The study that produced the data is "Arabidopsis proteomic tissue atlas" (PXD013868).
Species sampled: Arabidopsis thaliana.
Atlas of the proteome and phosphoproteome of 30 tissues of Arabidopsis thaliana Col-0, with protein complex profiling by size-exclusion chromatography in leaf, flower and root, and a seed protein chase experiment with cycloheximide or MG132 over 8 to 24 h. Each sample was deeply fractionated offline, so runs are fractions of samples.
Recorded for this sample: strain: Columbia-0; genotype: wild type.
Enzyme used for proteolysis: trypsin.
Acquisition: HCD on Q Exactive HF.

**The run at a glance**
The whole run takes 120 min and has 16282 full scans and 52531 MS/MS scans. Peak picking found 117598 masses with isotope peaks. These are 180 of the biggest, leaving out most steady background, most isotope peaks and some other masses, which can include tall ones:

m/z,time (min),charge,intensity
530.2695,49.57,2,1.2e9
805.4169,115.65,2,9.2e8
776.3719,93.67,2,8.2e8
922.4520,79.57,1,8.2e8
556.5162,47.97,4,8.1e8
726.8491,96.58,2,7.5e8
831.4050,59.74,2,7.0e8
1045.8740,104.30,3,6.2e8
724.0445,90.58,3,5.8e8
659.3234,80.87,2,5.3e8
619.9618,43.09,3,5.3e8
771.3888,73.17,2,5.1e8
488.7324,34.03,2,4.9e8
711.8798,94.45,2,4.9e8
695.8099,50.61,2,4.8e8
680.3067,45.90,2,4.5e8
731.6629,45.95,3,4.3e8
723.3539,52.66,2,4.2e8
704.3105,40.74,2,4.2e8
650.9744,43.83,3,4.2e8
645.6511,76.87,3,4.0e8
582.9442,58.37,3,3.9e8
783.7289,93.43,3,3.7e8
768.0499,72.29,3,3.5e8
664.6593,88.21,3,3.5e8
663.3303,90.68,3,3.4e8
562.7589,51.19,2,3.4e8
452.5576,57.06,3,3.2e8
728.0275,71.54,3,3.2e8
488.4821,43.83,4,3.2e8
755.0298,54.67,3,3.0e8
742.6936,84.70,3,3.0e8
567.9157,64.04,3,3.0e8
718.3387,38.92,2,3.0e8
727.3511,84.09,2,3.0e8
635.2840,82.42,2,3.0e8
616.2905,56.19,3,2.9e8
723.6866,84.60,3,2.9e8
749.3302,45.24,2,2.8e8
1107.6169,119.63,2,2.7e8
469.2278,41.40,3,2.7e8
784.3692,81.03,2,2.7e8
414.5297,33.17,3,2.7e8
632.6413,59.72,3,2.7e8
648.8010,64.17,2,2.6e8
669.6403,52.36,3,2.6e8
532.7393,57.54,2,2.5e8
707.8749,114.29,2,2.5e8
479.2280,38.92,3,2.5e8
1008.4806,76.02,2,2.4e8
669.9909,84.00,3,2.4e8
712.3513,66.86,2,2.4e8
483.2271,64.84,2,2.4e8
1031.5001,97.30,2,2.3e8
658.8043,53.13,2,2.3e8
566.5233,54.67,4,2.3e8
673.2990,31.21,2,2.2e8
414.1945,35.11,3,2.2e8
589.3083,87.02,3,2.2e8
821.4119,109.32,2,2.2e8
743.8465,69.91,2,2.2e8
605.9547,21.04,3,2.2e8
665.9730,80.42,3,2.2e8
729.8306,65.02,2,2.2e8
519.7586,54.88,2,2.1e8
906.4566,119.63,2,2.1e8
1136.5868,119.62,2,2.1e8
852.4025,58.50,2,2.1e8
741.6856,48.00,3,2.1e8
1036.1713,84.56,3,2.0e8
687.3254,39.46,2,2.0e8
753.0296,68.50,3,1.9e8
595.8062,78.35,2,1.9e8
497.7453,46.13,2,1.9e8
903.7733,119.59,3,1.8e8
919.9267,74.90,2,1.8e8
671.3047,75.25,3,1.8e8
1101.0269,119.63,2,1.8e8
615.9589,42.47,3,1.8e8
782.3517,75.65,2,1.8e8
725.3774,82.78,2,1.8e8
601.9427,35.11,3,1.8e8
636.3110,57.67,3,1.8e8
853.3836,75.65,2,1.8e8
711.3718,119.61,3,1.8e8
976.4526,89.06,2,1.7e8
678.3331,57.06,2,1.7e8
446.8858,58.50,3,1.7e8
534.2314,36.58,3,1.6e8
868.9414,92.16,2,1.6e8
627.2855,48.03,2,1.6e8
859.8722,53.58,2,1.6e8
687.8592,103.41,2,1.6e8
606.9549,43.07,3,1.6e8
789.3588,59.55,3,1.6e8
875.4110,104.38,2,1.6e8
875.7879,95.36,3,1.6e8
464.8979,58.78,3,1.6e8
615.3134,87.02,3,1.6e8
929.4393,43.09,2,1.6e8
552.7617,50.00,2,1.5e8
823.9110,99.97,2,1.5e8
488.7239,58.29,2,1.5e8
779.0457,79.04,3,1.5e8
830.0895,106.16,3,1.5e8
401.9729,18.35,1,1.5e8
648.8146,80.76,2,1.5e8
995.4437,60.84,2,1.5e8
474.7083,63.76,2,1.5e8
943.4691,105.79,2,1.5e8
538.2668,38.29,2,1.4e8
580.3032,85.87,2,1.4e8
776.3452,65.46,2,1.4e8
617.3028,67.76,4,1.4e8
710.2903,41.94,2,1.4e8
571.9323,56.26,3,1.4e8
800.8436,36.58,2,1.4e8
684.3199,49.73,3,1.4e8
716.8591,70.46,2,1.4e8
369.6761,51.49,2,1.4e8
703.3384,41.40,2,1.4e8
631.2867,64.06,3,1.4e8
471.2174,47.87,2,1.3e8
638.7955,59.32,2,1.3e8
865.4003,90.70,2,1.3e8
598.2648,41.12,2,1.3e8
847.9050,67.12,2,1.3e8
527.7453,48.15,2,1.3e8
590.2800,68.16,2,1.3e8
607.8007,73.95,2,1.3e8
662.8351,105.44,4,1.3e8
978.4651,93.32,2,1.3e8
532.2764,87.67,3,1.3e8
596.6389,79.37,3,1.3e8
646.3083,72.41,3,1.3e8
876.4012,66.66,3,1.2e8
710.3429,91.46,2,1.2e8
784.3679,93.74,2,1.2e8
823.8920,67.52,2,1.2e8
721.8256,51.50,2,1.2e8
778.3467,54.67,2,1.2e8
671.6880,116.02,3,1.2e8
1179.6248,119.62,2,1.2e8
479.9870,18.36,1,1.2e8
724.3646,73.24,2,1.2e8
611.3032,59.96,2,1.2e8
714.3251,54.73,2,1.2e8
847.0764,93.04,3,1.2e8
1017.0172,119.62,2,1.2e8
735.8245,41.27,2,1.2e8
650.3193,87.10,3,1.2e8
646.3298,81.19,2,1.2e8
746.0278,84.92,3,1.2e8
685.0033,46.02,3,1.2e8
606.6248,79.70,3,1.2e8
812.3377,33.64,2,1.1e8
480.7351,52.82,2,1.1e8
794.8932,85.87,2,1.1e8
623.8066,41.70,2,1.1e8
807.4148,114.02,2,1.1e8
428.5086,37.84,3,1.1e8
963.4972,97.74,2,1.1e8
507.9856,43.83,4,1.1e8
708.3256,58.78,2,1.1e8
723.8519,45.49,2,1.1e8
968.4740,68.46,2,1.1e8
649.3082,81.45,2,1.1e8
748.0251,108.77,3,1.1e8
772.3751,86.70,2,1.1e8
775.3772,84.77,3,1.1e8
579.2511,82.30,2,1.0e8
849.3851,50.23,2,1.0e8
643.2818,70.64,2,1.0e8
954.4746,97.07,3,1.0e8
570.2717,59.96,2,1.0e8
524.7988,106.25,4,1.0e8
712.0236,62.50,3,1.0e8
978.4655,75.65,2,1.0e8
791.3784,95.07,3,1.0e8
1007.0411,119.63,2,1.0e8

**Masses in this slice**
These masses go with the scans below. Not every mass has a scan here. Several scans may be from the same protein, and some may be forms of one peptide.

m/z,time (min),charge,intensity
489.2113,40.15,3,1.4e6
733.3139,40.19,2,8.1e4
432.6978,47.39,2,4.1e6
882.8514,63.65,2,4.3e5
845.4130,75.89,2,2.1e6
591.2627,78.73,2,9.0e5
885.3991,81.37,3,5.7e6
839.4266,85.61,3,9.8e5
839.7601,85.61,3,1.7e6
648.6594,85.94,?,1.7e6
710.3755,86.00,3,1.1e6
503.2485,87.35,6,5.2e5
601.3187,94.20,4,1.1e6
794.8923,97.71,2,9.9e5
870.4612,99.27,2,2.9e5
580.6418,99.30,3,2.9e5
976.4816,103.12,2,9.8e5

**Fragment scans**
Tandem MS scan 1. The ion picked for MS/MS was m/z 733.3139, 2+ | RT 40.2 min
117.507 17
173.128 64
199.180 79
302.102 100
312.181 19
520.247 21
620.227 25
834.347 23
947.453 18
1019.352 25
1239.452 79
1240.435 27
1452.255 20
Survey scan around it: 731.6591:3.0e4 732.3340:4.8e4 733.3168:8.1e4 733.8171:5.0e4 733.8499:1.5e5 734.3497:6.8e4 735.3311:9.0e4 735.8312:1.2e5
Peak labels: y2+ at 312.181 | y7+ at 1019.352 | y9+ at 1239.452 | y9++ at 620.227 | a2+ at 199.180
Match: LIGYC[Carbamidomethyl]C[Carbamidomethyl]EEEHR
Probability correct: 90%
Protein: Serine/threonine-protein kinase RIPK (RIPK, Q9ZUF4)

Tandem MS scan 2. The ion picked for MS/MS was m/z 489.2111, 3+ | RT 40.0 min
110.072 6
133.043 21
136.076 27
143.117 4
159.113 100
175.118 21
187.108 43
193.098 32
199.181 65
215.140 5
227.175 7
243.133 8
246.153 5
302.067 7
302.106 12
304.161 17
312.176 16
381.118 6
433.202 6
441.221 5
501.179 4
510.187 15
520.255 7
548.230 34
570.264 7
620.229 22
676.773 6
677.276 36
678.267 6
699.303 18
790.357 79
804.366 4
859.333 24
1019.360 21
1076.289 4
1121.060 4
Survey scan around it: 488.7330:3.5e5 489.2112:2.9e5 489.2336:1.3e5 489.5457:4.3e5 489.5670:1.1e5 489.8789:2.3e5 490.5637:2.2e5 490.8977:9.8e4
Same neutral mass as scan 1, in a different charge state and at about the same time. Shared peaks include scan 1's y2+, y7+ and y9++.
Peak labels: y1+ at 175.118 | y2+ at 312.176 | y3+ at 441.221 | y4+ at 570.264 | y5+ at 699.303 | y6+ at 859.333 | y7+ at 1019.360 | y7++ at 510.187 | y9++ at 620.229 | y10++ at 676.773 | b2+ at 227.175 | y7-H2O++ at 501.179 | a2+ at 199.181 | immonium H at 110.072 | immonium C(cam) at 133.043 | immonium Y at 136.076
Match: LIGYC[Carbamidomethyl]C[Carbamidomethyl]EEEHR
Probability correct: 99%
Protein: Serine/threonine-protein kinase RIPK (RIPK, Q9ZUF4)
Probably mixed in: SVLEDEER (2+, m/z 488.73): b2+ at 187.108 | y2+ at 304.161 | y3+ at 433.202 | y4+ at 548.230 | y5+ at 677.276 | y6+ at 790.357

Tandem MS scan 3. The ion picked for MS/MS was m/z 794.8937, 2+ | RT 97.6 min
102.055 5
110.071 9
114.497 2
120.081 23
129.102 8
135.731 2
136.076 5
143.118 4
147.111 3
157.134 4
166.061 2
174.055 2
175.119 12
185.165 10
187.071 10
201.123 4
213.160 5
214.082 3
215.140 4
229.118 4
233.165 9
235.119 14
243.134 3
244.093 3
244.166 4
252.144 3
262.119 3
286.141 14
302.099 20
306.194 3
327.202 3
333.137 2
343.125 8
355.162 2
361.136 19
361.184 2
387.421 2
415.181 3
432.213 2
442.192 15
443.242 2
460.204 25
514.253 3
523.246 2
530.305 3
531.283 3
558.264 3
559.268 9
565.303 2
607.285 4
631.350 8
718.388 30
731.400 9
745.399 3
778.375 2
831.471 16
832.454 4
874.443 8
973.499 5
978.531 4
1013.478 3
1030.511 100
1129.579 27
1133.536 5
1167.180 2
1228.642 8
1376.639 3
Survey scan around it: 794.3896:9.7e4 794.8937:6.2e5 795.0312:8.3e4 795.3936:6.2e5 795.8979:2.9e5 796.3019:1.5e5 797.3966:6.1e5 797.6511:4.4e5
Peak labels: y1+ at 175.119 | y5+ at 731.400 | y8+ at 1030.511 | y9+ at 1129.579 | y10+ at 1228.642 | b4+ at 361.136 | b5+ at 460.204 | b6+ at 559.268 | y8-NH3+ at 1013.478 | b3-H2O+ at 214.082 | b4-H2O+ at 343.125 | b5-H2O+ at 442.192 | int(GE) at 187.071 | int(EV-CO) at 201.123 | int(EV) at 229.118 | int(GEV) at 286.141 | immonium E at 102.055
Match: SSGEVVPSDLWAWR
Probability correct: 90%
Protein: Probable WRKY transcription factor 14 (WRKY14, Q9SA80) (or a close relative)

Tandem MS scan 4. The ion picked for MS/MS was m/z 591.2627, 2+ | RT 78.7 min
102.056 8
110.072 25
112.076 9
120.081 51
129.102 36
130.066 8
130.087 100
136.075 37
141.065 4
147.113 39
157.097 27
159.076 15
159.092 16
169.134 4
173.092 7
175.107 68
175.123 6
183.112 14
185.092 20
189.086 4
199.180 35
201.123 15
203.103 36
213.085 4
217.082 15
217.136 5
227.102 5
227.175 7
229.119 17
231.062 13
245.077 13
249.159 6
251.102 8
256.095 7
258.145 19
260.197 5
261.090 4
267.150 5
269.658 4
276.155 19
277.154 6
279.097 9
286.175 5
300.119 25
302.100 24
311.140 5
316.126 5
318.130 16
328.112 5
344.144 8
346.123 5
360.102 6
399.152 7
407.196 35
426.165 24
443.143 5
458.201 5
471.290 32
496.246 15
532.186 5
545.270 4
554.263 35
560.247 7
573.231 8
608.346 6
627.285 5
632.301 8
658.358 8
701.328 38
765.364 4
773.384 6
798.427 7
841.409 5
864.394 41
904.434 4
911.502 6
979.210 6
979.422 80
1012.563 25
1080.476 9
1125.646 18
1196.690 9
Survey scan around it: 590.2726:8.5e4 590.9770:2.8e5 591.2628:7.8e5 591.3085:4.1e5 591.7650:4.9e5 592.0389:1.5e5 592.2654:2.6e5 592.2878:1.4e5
Peak labels: y1+ at 147.113 | y2+ at 276.155 | y3+ at 407.196 | y4+ at 554.263 | y5+ at 701.328 | y6+ at 864.394 | y7+ at 979.422 | y8+ at 1080.476 | b2+ at 203.103 | b3+ at 318.130 | y1-H2O+ at 129.102 | y1-NH3+ at 130.087 | y2-H2O+ at 258.145 | b2-H2O+ at 185.092 | b3-H2O+ at 300.119 | a2+ at 175.107 | int(TD-CO) at 189.086 | int(TD) at 217.082 | int(DY-CO) at 251.102 | int(ME) at 261.090 | int(DY) at 279.097 | int(YF) at 311.140 | int(DYF) at 426.165 | int(DYFF) at 573.231 | immonium E at 102.056 | immonium F at 120.081 | immonium Y at 136.075
Match: TTDYFFMEK
Probability correct: 99%
Protein: Aminopeptidase (Q9LT83)

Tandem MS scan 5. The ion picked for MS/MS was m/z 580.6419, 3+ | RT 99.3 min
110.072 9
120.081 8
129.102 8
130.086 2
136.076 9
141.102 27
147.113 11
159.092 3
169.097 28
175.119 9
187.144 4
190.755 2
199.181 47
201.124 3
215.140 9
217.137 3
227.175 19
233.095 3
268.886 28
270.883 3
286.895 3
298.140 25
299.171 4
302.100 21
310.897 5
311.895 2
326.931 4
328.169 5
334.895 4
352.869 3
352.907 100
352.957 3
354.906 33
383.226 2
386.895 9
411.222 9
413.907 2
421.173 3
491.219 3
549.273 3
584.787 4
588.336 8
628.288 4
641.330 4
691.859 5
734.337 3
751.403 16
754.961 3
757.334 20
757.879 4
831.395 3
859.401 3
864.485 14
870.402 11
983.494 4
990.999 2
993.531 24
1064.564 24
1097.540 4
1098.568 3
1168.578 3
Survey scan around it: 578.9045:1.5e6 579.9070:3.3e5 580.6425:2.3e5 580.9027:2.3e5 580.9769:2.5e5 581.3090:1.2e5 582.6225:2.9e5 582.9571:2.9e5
Peak labels: y1+ at 175.119 | y4+ at 491.219 | y5+ at 628.288 | y6+ at 757.334 | y7+ at 870.402 | y8+ at 983.494 | y9+ at 1097.540 | y9++ at 549.273 | y10+ at 1168.578 | y10++ at 584.787 | y11++ at 641.330 | y12++ at 691.859 | b2+ at 227.175 | a2+ at 199.181 | int(LAN) at 299.171 | immonium H at 110.072
Match: LIMTLANLIEHSNDR
Probability correct: 99%
Protein: Aminopeptidase (Q9LT83)

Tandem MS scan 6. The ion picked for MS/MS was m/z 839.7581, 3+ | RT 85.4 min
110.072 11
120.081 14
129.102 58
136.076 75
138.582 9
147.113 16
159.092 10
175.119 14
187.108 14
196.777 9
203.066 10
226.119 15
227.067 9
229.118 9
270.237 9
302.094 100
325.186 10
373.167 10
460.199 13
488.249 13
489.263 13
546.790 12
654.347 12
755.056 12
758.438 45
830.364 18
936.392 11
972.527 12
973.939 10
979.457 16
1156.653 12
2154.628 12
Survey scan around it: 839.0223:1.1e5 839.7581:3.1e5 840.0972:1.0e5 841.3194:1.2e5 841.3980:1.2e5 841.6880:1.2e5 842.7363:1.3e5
Peak labels: y1+ at 147.113 | y2++ at 138.582 | y4+ at 489.263 | y7+ at 758.438 | y9+ at 972.527 | y11+ at 1156.653 | b4+ at 488.249 | b14++ at 830.364 | y1-H2O+ at 129.102 | b8-H2O+ at 936.392 | int(PQV) at 325.186 | immonium Y at 136.076
Match: YPQVYTSDDKYAIDVGLVNVEK isolated at M+1
Probability correct: 90%
Protein: ATPase family AAA domain-containing protein At1g05910 (At1g05910, F4IAE9)

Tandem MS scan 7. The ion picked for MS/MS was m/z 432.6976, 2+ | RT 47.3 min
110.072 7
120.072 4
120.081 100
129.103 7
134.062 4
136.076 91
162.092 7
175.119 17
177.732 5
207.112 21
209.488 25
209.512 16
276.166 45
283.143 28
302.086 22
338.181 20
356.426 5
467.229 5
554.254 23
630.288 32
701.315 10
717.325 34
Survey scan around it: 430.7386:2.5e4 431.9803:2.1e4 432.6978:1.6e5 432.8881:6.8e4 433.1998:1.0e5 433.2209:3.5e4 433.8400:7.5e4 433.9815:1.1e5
Peak labels: nothing assigned
Match: not identified

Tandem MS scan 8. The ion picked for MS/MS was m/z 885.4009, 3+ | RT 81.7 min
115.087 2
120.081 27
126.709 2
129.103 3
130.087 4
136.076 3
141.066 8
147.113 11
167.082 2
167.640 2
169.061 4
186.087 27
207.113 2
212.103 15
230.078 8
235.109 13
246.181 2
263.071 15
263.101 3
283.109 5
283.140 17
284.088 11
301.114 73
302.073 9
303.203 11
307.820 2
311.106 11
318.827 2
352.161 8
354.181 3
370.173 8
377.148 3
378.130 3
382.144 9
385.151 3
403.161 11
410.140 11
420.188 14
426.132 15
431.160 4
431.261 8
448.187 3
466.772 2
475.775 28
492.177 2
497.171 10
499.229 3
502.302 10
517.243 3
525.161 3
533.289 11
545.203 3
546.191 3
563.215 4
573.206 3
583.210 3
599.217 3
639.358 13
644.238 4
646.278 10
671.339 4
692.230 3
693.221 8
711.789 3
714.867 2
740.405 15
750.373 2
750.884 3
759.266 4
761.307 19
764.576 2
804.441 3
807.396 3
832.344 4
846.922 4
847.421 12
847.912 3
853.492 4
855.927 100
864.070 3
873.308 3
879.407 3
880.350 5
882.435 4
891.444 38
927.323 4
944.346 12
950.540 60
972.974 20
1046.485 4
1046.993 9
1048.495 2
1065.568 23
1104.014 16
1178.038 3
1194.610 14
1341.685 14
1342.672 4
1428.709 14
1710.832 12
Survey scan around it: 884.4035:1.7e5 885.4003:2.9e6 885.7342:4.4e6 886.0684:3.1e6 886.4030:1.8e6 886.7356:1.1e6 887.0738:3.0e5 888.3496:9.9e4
Peak labels: y1+ at 147.113 | y2+ at 246.181 | y3+ at 303.203 | y4+ at 431.261 | y5+ at 502.302 | y6+ at 639.358 | y7+ at 740.405 | y8+ at 853.492 | y9+ at 950.540 | y9++ at 475.775 | y10+ at 1065.568 | y10++ at 533.289 | y11+ at 1194.610 | y12+ at 1341.685 | y12++ at 671.339 | y13+ at 1428.709 | y13++ at 714.867 | y14++ at 750.373 | y15++ at 807.396 | y16+ at 1710.832 | y16++ at 855.927 | y17++ at 891.444 | y18++ at 972.974 | y19++ at 1046.485 | y20++ at 1104.014 | b2+ at 186.087 | b3+ at 301.114 | b4+ at 448.187 | b5+ at 563.215 | b7+ at 873.308 | b8+ at 944.346 | y1-H2O+ at 129.103 | y1-NH3+ at 130.087 | y9-H2O++ at 466.772 | y16-H2O++ at 846.922 | y16-NH3++ at 847.421 | y17-H2O++ at 882.435 | b2-NH3+ at 169.061 | b3-NH3+ at 284.088 | b4-NH3+ at 431.160 | b5-H2O+ at 545.203 | b6-H2O+ at 692.230 | b6-NH3+ at 693.221 | b8-CH4SO+ at 880.350 | b8-NH3+ at 927.323 | a4+ at 420.188 | precursor-CH4SO+++ at 864.070 | int(YA-CO) at 207.113 | int(PN) at 212.103 | int(ND) at 230.078 | int(YA) at 235.109 | int(DM[Oxidation]) at 263.071 | int(DF) at 263.101 | int(M[Oxidation]Y-CO) at 283.109 | int(APN) at 283.140 | int(M[Oxidation]Y) at 311.106 | int(PNAS) at 370.173 | int(NDF) at 377.148 | int(DFD) at 378.130 | int(M[Oxidation]YA) at 382.144 | int(FDM[Oxidation]) at 410.140 | int(DM[Oxidation]Y) at 426.132 | int(DM[Oxidation]YA) at 497.171 | int(PNASF) at 517.243 | int(DFDM[Oxidation]) at 525.161 | int(FDM[Oxidation]Y) at 573.206 | immonium F at 120.081 | immonium Y at 136.076 | y19++ 13C at 1046.993
Match: ANDFDM[Oxidation]YAPNASFEDPLTHAQGVK
Probability correct: 99%
Protein: Nuclear transport factor 2 (NTF2) family protein (MUK11.15, Q9FMC7)

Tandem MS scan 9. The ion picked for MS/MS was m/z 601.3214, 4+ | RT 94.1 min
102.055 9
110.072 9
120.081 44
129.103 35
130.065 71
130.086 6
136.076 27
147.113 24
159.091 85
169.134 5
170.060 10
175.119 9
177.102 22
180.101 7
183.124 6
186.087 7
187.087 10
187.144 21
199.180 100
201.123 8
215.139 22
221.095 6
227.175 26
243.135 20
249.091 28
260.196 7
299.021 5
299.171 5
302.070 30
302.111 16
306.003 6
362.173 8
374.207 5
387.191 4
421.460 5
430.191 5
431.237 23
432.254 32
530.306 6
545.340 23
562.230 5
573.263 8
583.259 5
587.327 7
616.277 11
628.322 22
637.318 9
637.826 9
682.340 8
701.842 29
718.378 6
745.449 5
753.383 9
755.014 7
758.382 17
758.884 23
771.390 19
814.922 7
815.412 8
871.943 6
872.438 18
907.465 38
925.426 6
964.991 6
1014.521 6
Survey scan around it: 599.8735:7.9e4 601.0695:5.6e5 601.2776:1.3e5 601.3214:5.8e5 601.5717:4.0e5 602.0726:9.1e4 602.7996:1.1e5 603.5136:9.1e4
Peak labels: y1+ at 147.113 | y2+ at 260.196 | y10++ at 637.318 | y11++ at 701.842 | y12++ at 758.382 | y13++ at 814.922 | y14++ at 871.943 | y15++ at 907.465 | y17++ at 1014.521 | b2+ at 227.175 | b3+ at 374.207 | y1-H2O+ at 129.103 | y1-NH3+ at 130.086 | a2+ at 199.180 | int(LAN) at 299.171 | int(IM[Oxidation]T) at 362.173 | immonium E at 102.055 | immonium H at 110.072 | immonium F at 120.081 | y12++ 13C at 758.884 | y14++ 13C at 872.438
Match: LIM[Oxidation]TLANLIEHSNDRQEFLK isolated at M+1
Probability correct: 99%
Protein: Aminopeptidase (Q9LT83)

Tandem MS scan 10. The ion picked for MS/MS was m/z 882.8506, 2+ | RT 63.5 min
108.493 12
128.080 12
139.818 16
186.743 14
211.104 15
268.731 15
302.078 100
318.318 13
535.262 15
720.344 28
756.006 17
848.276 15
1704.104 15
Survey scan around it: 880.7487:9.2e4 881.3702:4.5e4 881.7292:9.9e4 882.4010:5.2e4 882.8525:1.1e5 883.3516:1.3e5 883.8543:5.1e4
Peak labels: y4+ at 535.262 | y6+ at 720.344
Match: QNM[Oxidation]DDDFYGQLC[Carbamidomethyl]SR
Probability correct: 60%
Protein: Uncharacterized protein F18O21_280 (F18O21_280, Q9LYL1), if the peptide is right

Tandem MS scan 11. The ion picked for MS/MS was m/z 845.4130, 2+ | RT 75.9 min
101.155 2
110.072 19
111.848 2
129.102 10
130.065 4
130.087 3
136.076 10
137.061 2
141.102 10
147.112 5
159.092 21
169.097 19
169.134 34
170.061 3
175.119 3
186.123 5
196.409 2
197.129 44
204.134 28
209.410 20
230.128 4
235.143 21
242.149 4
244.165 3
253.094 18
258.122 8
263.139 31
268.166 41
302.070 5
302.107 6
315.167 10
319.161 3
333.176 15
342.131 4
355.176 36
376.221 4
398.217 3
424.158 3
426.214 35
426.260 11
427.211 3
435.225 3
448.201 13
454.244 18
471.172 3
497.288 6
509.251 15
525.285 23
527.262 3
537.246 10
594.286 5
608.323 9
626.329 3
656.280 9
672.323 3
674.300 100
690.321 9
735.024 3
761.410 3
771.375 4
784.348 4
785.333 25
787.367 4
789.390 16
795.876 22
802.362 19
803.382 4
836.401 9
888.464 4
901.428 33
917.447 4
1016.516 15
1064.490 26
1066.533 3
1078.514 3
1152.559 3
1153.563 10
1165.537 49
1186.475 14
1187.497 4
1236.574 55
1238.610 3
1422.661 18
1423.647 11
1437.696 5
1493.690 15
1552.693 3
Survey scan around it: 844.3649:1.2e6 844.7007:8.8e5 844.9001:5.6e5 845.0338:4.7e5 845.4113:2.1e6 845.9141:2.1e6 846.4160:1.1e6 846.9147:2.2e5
Peak labels: y1+ at 147.112 | y2+ at 204.134 | y3+ at 333.176 | y4+ at 448.201 | y6+ at 674.300 | y7+ at 802.362 | y8+ at 901.428 | y9+ at 1064.490 | y10+ at 1165.537 | y11+ at 1236.574 | y12+ at 1422.661 | y13+ at 1493.690 | y14++ at 795.876 | b2+ at 197.129 | b3+ at 268.166 | b4+ at 454.244 | b5+ at 525.285 | b6+ at 626.329 | b7+ at 789.390 | b8+ at 888.464 | b9+ at 1016.516 | y1-H2O+ at 129.102 | y1-NH3+ at 130.087 | y2-H2O+ at 186.123 | y3-H2O+ at 315.167 | y6-H2O+ at 656.280 | y7-H2O+ at 784.348 | y7-NH3+ at 785.333 | y14-NH3++ at 787.367 | b6-H2O+ at 608.323 | b7-H2O+ at 771.375 | a2+ at 169.134 | a5+ at 497.288 | precursor-H2O++ at 836.401 | int(PA-CO) at 141.102 | int(PA) at 169.097 | int(AW-CO) at 230.128 | int(YV-CO) at 235.143 | int(AW) at 258.122 | int(YV) at 263.139 | int(PED) at 342.131 | int(PAW) at 355.176 | int(PAWA) at 426.214 | int(ATYV) at 435.225 | int(PEDE) at 471.172 | int(PAWAT) at 527.262 | int(PAWATY) at 690.321 | immonium Y at 136.076 | immonium W at 159.092
Match: VPAWATYVQPEDEGK
Probability correct: 99%
Protein: 1,4-alpha-glucan-branching enzyme 3, chloroplastic/amyloplastic (SBE3, D2WL32)

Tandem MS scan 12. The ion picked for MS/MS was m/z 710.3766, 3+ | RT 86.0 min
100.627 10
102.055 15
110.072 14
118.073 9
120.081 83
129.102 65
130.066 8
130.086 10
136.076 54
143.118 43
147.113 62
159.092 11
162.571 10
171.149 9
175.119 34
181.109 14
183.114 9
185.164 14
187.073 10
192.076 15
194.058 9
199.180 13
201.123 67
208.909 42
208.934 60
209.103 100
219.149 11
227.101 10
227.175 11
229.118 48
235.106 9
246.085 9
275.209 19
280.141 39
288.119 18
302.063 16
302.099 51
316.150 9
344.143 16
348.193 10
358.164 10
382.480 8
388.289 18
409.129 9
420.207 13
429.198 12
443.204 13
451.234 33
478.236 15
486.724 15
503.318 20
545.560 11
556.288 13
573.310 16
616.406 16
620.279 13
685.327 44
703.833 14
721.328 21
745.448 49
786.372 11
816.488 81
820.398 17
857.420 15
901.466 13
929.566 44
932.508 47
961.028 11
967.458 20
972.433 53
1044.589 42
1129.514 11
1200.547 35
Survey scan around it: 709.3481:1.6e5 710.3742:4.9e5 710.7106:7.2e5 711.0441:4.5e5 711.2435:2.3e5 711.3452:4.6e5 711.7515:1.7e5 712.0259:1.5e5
Peak labels: y1+ at 147.113 | y2+ at 275.209 | y3+ at 388.289 | y4+ at 503.318 | y5+ at 616.406 | y6+ at 745.448 | y7+ at 816.488 | y8+ at 929.566 | y9+ at 1044.589 | y17++ at 961.028 | b2+ at 209.103 | b3+ at 280.141 | b4+ at 443.204 | b5+ at 556.288 | b6+ at 685.327 | b7+ at 786.372 | b8+ at 857.420 | b9+ at 972.433 | b9++ at 486.724 | b11+ at 1200.547 | y1-H2O+ at 129.102 | y1-NH3+ at 130.086 | b8-H2O++ at 420.207 | a2+ at 181.109 | int(AD) at 187.073 | int(DL-CO) at 201.123 | int(DL) at 229.118 | int(AY) at 235.106 | int(TAD) at 288.119 | int(DLD) at 344.143 | int(AYL) at 348.193 | int(ELD) at 358.164 | int(DLAE) at 429.198 | immonium E at 102.055 | immonium H at 110.072 | immonium Y at 136.076
Match: AHAYLETADLDLAELDIKK
Probability correct: 99%
Protein: peptidylprolyl isomerase (AT9943_LOCUS21644, A0A7G2FII8)

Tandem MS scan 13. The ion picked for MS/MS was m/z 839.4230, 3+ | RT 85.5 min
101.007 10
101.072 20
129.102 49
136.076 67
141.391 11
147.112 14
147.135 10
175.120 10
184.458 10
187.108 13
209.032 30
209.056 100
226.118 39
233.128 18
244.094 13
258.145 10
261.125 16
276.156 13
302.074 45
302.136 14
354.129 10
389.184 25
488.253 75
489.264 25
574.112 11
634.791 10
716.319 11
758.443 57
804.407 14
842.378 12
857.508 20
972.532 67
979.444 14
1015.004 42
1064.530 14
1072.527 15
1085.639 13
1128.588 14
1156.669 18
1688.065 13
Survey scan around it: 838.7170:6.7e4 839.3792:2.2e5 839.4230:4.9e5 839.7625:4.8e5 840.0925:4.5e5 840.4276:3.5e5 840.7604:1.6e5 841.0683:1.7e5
Peak labels: y1+ at 147.112 | y2+ at 276.156 | y4+ at 489.264 | y7+ at 758.443 | y8+ at 857.508 | y9+ at 972.532 | y10+ at 1085.639 | y11+ at 1156.669 | y18++ at 1015.004 | y19++ at 1064.530 | y20++ at 1128.588 | b2+ at 261.125 | b3+ at 389.184 | b4+ at 488.253 | b12++ at 716.319 | y1-H2O+ at 129.102 | y2-H2O+ at 258.145 | a2+ at 233.128 | int(PQ) at 226.118 | immonium Q at 101.072 | immonium Y at 136.076
Match: YPQVYTSDDKYAIDVGLVNVEK
Probability correct: 99%
Protein: ATPase family AAA domain-containing protein At1g05910 (At1g05910, F4IAE9)

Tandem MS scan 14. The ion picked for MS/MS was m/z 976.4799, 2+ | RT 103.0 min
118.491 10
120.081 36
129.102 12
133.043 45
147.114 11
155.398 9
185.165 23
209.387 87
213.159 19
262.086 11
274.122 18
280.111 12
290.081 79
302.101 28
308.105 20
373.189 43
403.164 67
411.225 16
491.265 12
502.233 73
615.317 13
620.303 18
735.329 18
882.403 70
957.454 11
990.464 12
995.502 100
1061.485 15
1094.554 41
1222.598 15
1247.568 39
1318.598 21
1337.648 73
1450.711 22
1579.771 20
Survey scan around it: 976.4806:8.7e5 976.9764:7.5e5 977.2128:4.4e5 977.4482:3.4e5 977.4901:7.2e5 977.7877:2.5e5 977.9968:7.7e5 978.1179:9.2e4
Peak labels: y1+ at 147.114 | y4+ at 491.265 | y5+ at 620.303 | y6+ at 735.329 | y7+ at 882.403 | y8+ at 995.502 | y9+ at 1094.554 | y10+ at 1222.598 | y11+ at 1337.648 | y12+ at 1450.711 | y13+ at 1579.771 | b2+ at 213.159 | b3+ at 373.189 | b4+ at 502.233 | b5+ at 615.317 | b8+ at 957.454 | y1-H2O+ at 129.102 | a2+ at 185.165 | int(C[Carbamidomethyl]E-CO) at 262.086 | int(LC[Carbamidomethyl]) at 274.122 | int(C[Carbamidomethyl]E) at 290.081 | int(LC[Carbamidomethyl]E) at 403.164 | immonium F at 120.081 | immonium C(cam) at 133.043
Match: VLC[Carbamidomethyl]EIDQVLFDEC[Carbamidomethyl]LAK
Probability correct: 99%
Protein: Serine/threonine protein phosphatase 2A 59 kDa regulatory subunit B' zeta isoform (B'ZETA, Q9LVE2)

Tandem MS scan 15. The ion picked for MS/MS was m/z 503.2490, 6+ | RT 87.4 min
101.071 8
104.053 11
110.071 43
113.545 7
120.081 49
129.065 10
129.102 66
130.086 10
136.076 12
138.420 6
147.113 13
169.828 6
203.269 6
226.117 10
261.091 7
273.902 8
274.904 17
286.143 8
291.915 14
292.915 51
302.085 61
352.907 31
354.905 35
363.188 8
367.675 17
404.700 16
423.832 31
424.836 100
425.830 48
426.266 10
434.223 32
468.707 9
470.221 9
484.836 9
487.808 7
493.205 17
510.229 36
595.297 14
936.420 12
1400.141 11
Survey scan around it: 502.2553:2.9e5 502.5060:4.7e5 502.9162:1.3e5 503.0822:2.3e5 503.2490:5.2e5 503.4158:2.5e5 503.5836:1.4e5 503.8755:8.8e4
Peak labels: y1+ at 147.113 | y3+ at 363.188 | y4+ at 434.223 | y5++ at 286.143 | y6++ at 367.675 | y8++ at 468.707 | b4+ at 510.229 | b8++ at 404.700 | b9++ at 470.221 | y1-H2O+ at 129.102 | y1-NH3+ at 130.086 | b4-NH3+ at 493.205 | immonium M at 104.053 | immonium H at 110.071 | immonium F at 120.081 | immonium Y at 136.076
Match: KEDHVGAAMLLGHDIVDKFSDYHASEK isolated at M+2
Probability correct: 90%
Protein: hypothetical protein (AT9943_LOCUS8379, A0A7G2ED07)

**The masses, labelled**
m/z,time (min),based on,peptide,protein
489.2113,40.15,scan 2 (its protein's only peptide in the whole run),LIGYC[Carbamidomethyl]C[Carbamidomethyl]EEEHR,RIPK (rests on one peptide)
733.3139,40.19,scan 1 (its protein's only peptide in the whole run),LIGYC[Carbamidomethyl]C[Carbamidomethyl]EEEHR,RIPK (rests on one peptide)
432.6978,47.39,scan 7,unknown,-
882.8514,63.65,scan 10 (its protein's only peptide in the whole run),QNM[Oxidation]DDDFYGQLC[Carbamidomethyl]SR (uncertain),"Uncharacterized protein F18O21_280 (Q9LYL1), if the peptide is right (rests on one peptide)"
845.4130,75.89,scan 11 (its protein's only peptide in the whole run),VPAWATYVQPEDEGK,SBE3 (rests on one peptide)
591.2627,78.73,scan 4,TTDYFFMEK,Aminopeptidase (Q9LT83)
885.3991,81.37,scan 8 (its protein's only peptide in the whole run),ANDFDM[Oxidation]YAPNASFEDPLTHAQGVK,MUK11.15 (rests on one peptide)
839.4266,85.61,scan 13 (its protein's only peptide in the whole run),YPQVYTSDDKYAIDVGLVNVEK,At1g05910 (rests on one peptide)
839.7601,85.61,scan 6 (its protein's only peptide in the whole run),YPQVYTSDDKYAIDVGLVNVEK isolated at M+1,At1g05910 (rests on one peptide)
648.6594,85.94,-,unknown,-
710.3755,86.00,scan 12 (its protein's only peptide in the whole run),AHAYLETADLDLAELDIKK,peptidylprolyl isomerase (A0A7G2FII8) (rests on one peptide)
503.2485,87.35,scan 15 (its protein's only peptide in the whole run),KEDHVGAAMLLGHDIVDKFSDYHASEK isolated at M+2,hypothetical protein (A0A7G2ED07) (rests on one peptide)
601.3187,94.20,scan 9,LIM[Oxidation]TLANLIEHSNDRQEFLK isolated at M+1,Aminopeptidase (Q9LT83)
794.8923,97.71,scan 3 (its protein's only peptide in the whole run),SSGEVVPSDLWAWR,WRKY14 (or a close relative) (rests on one peptide)
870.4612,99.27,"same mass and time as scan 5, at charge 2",LIMTLANLIEHSNDR,Aminopeptidase (Q9LT83)
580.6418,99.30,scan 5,LIMTLANLIEHSNDR,Aminopeptidase (Q9LT83)
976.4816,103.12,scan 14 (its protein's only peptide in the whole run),VLC[Carbamidomethyl]EIDQVLFDEC[Carbamidomethyl]LAK,B'ZETA (rests on one peptide)

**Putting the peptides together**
- Scans 4, 5 and 9: 3 peptides of Aminopeptidase (Q9LT83). These scans cover residues 25-44 and 175-183 of its 516 residues.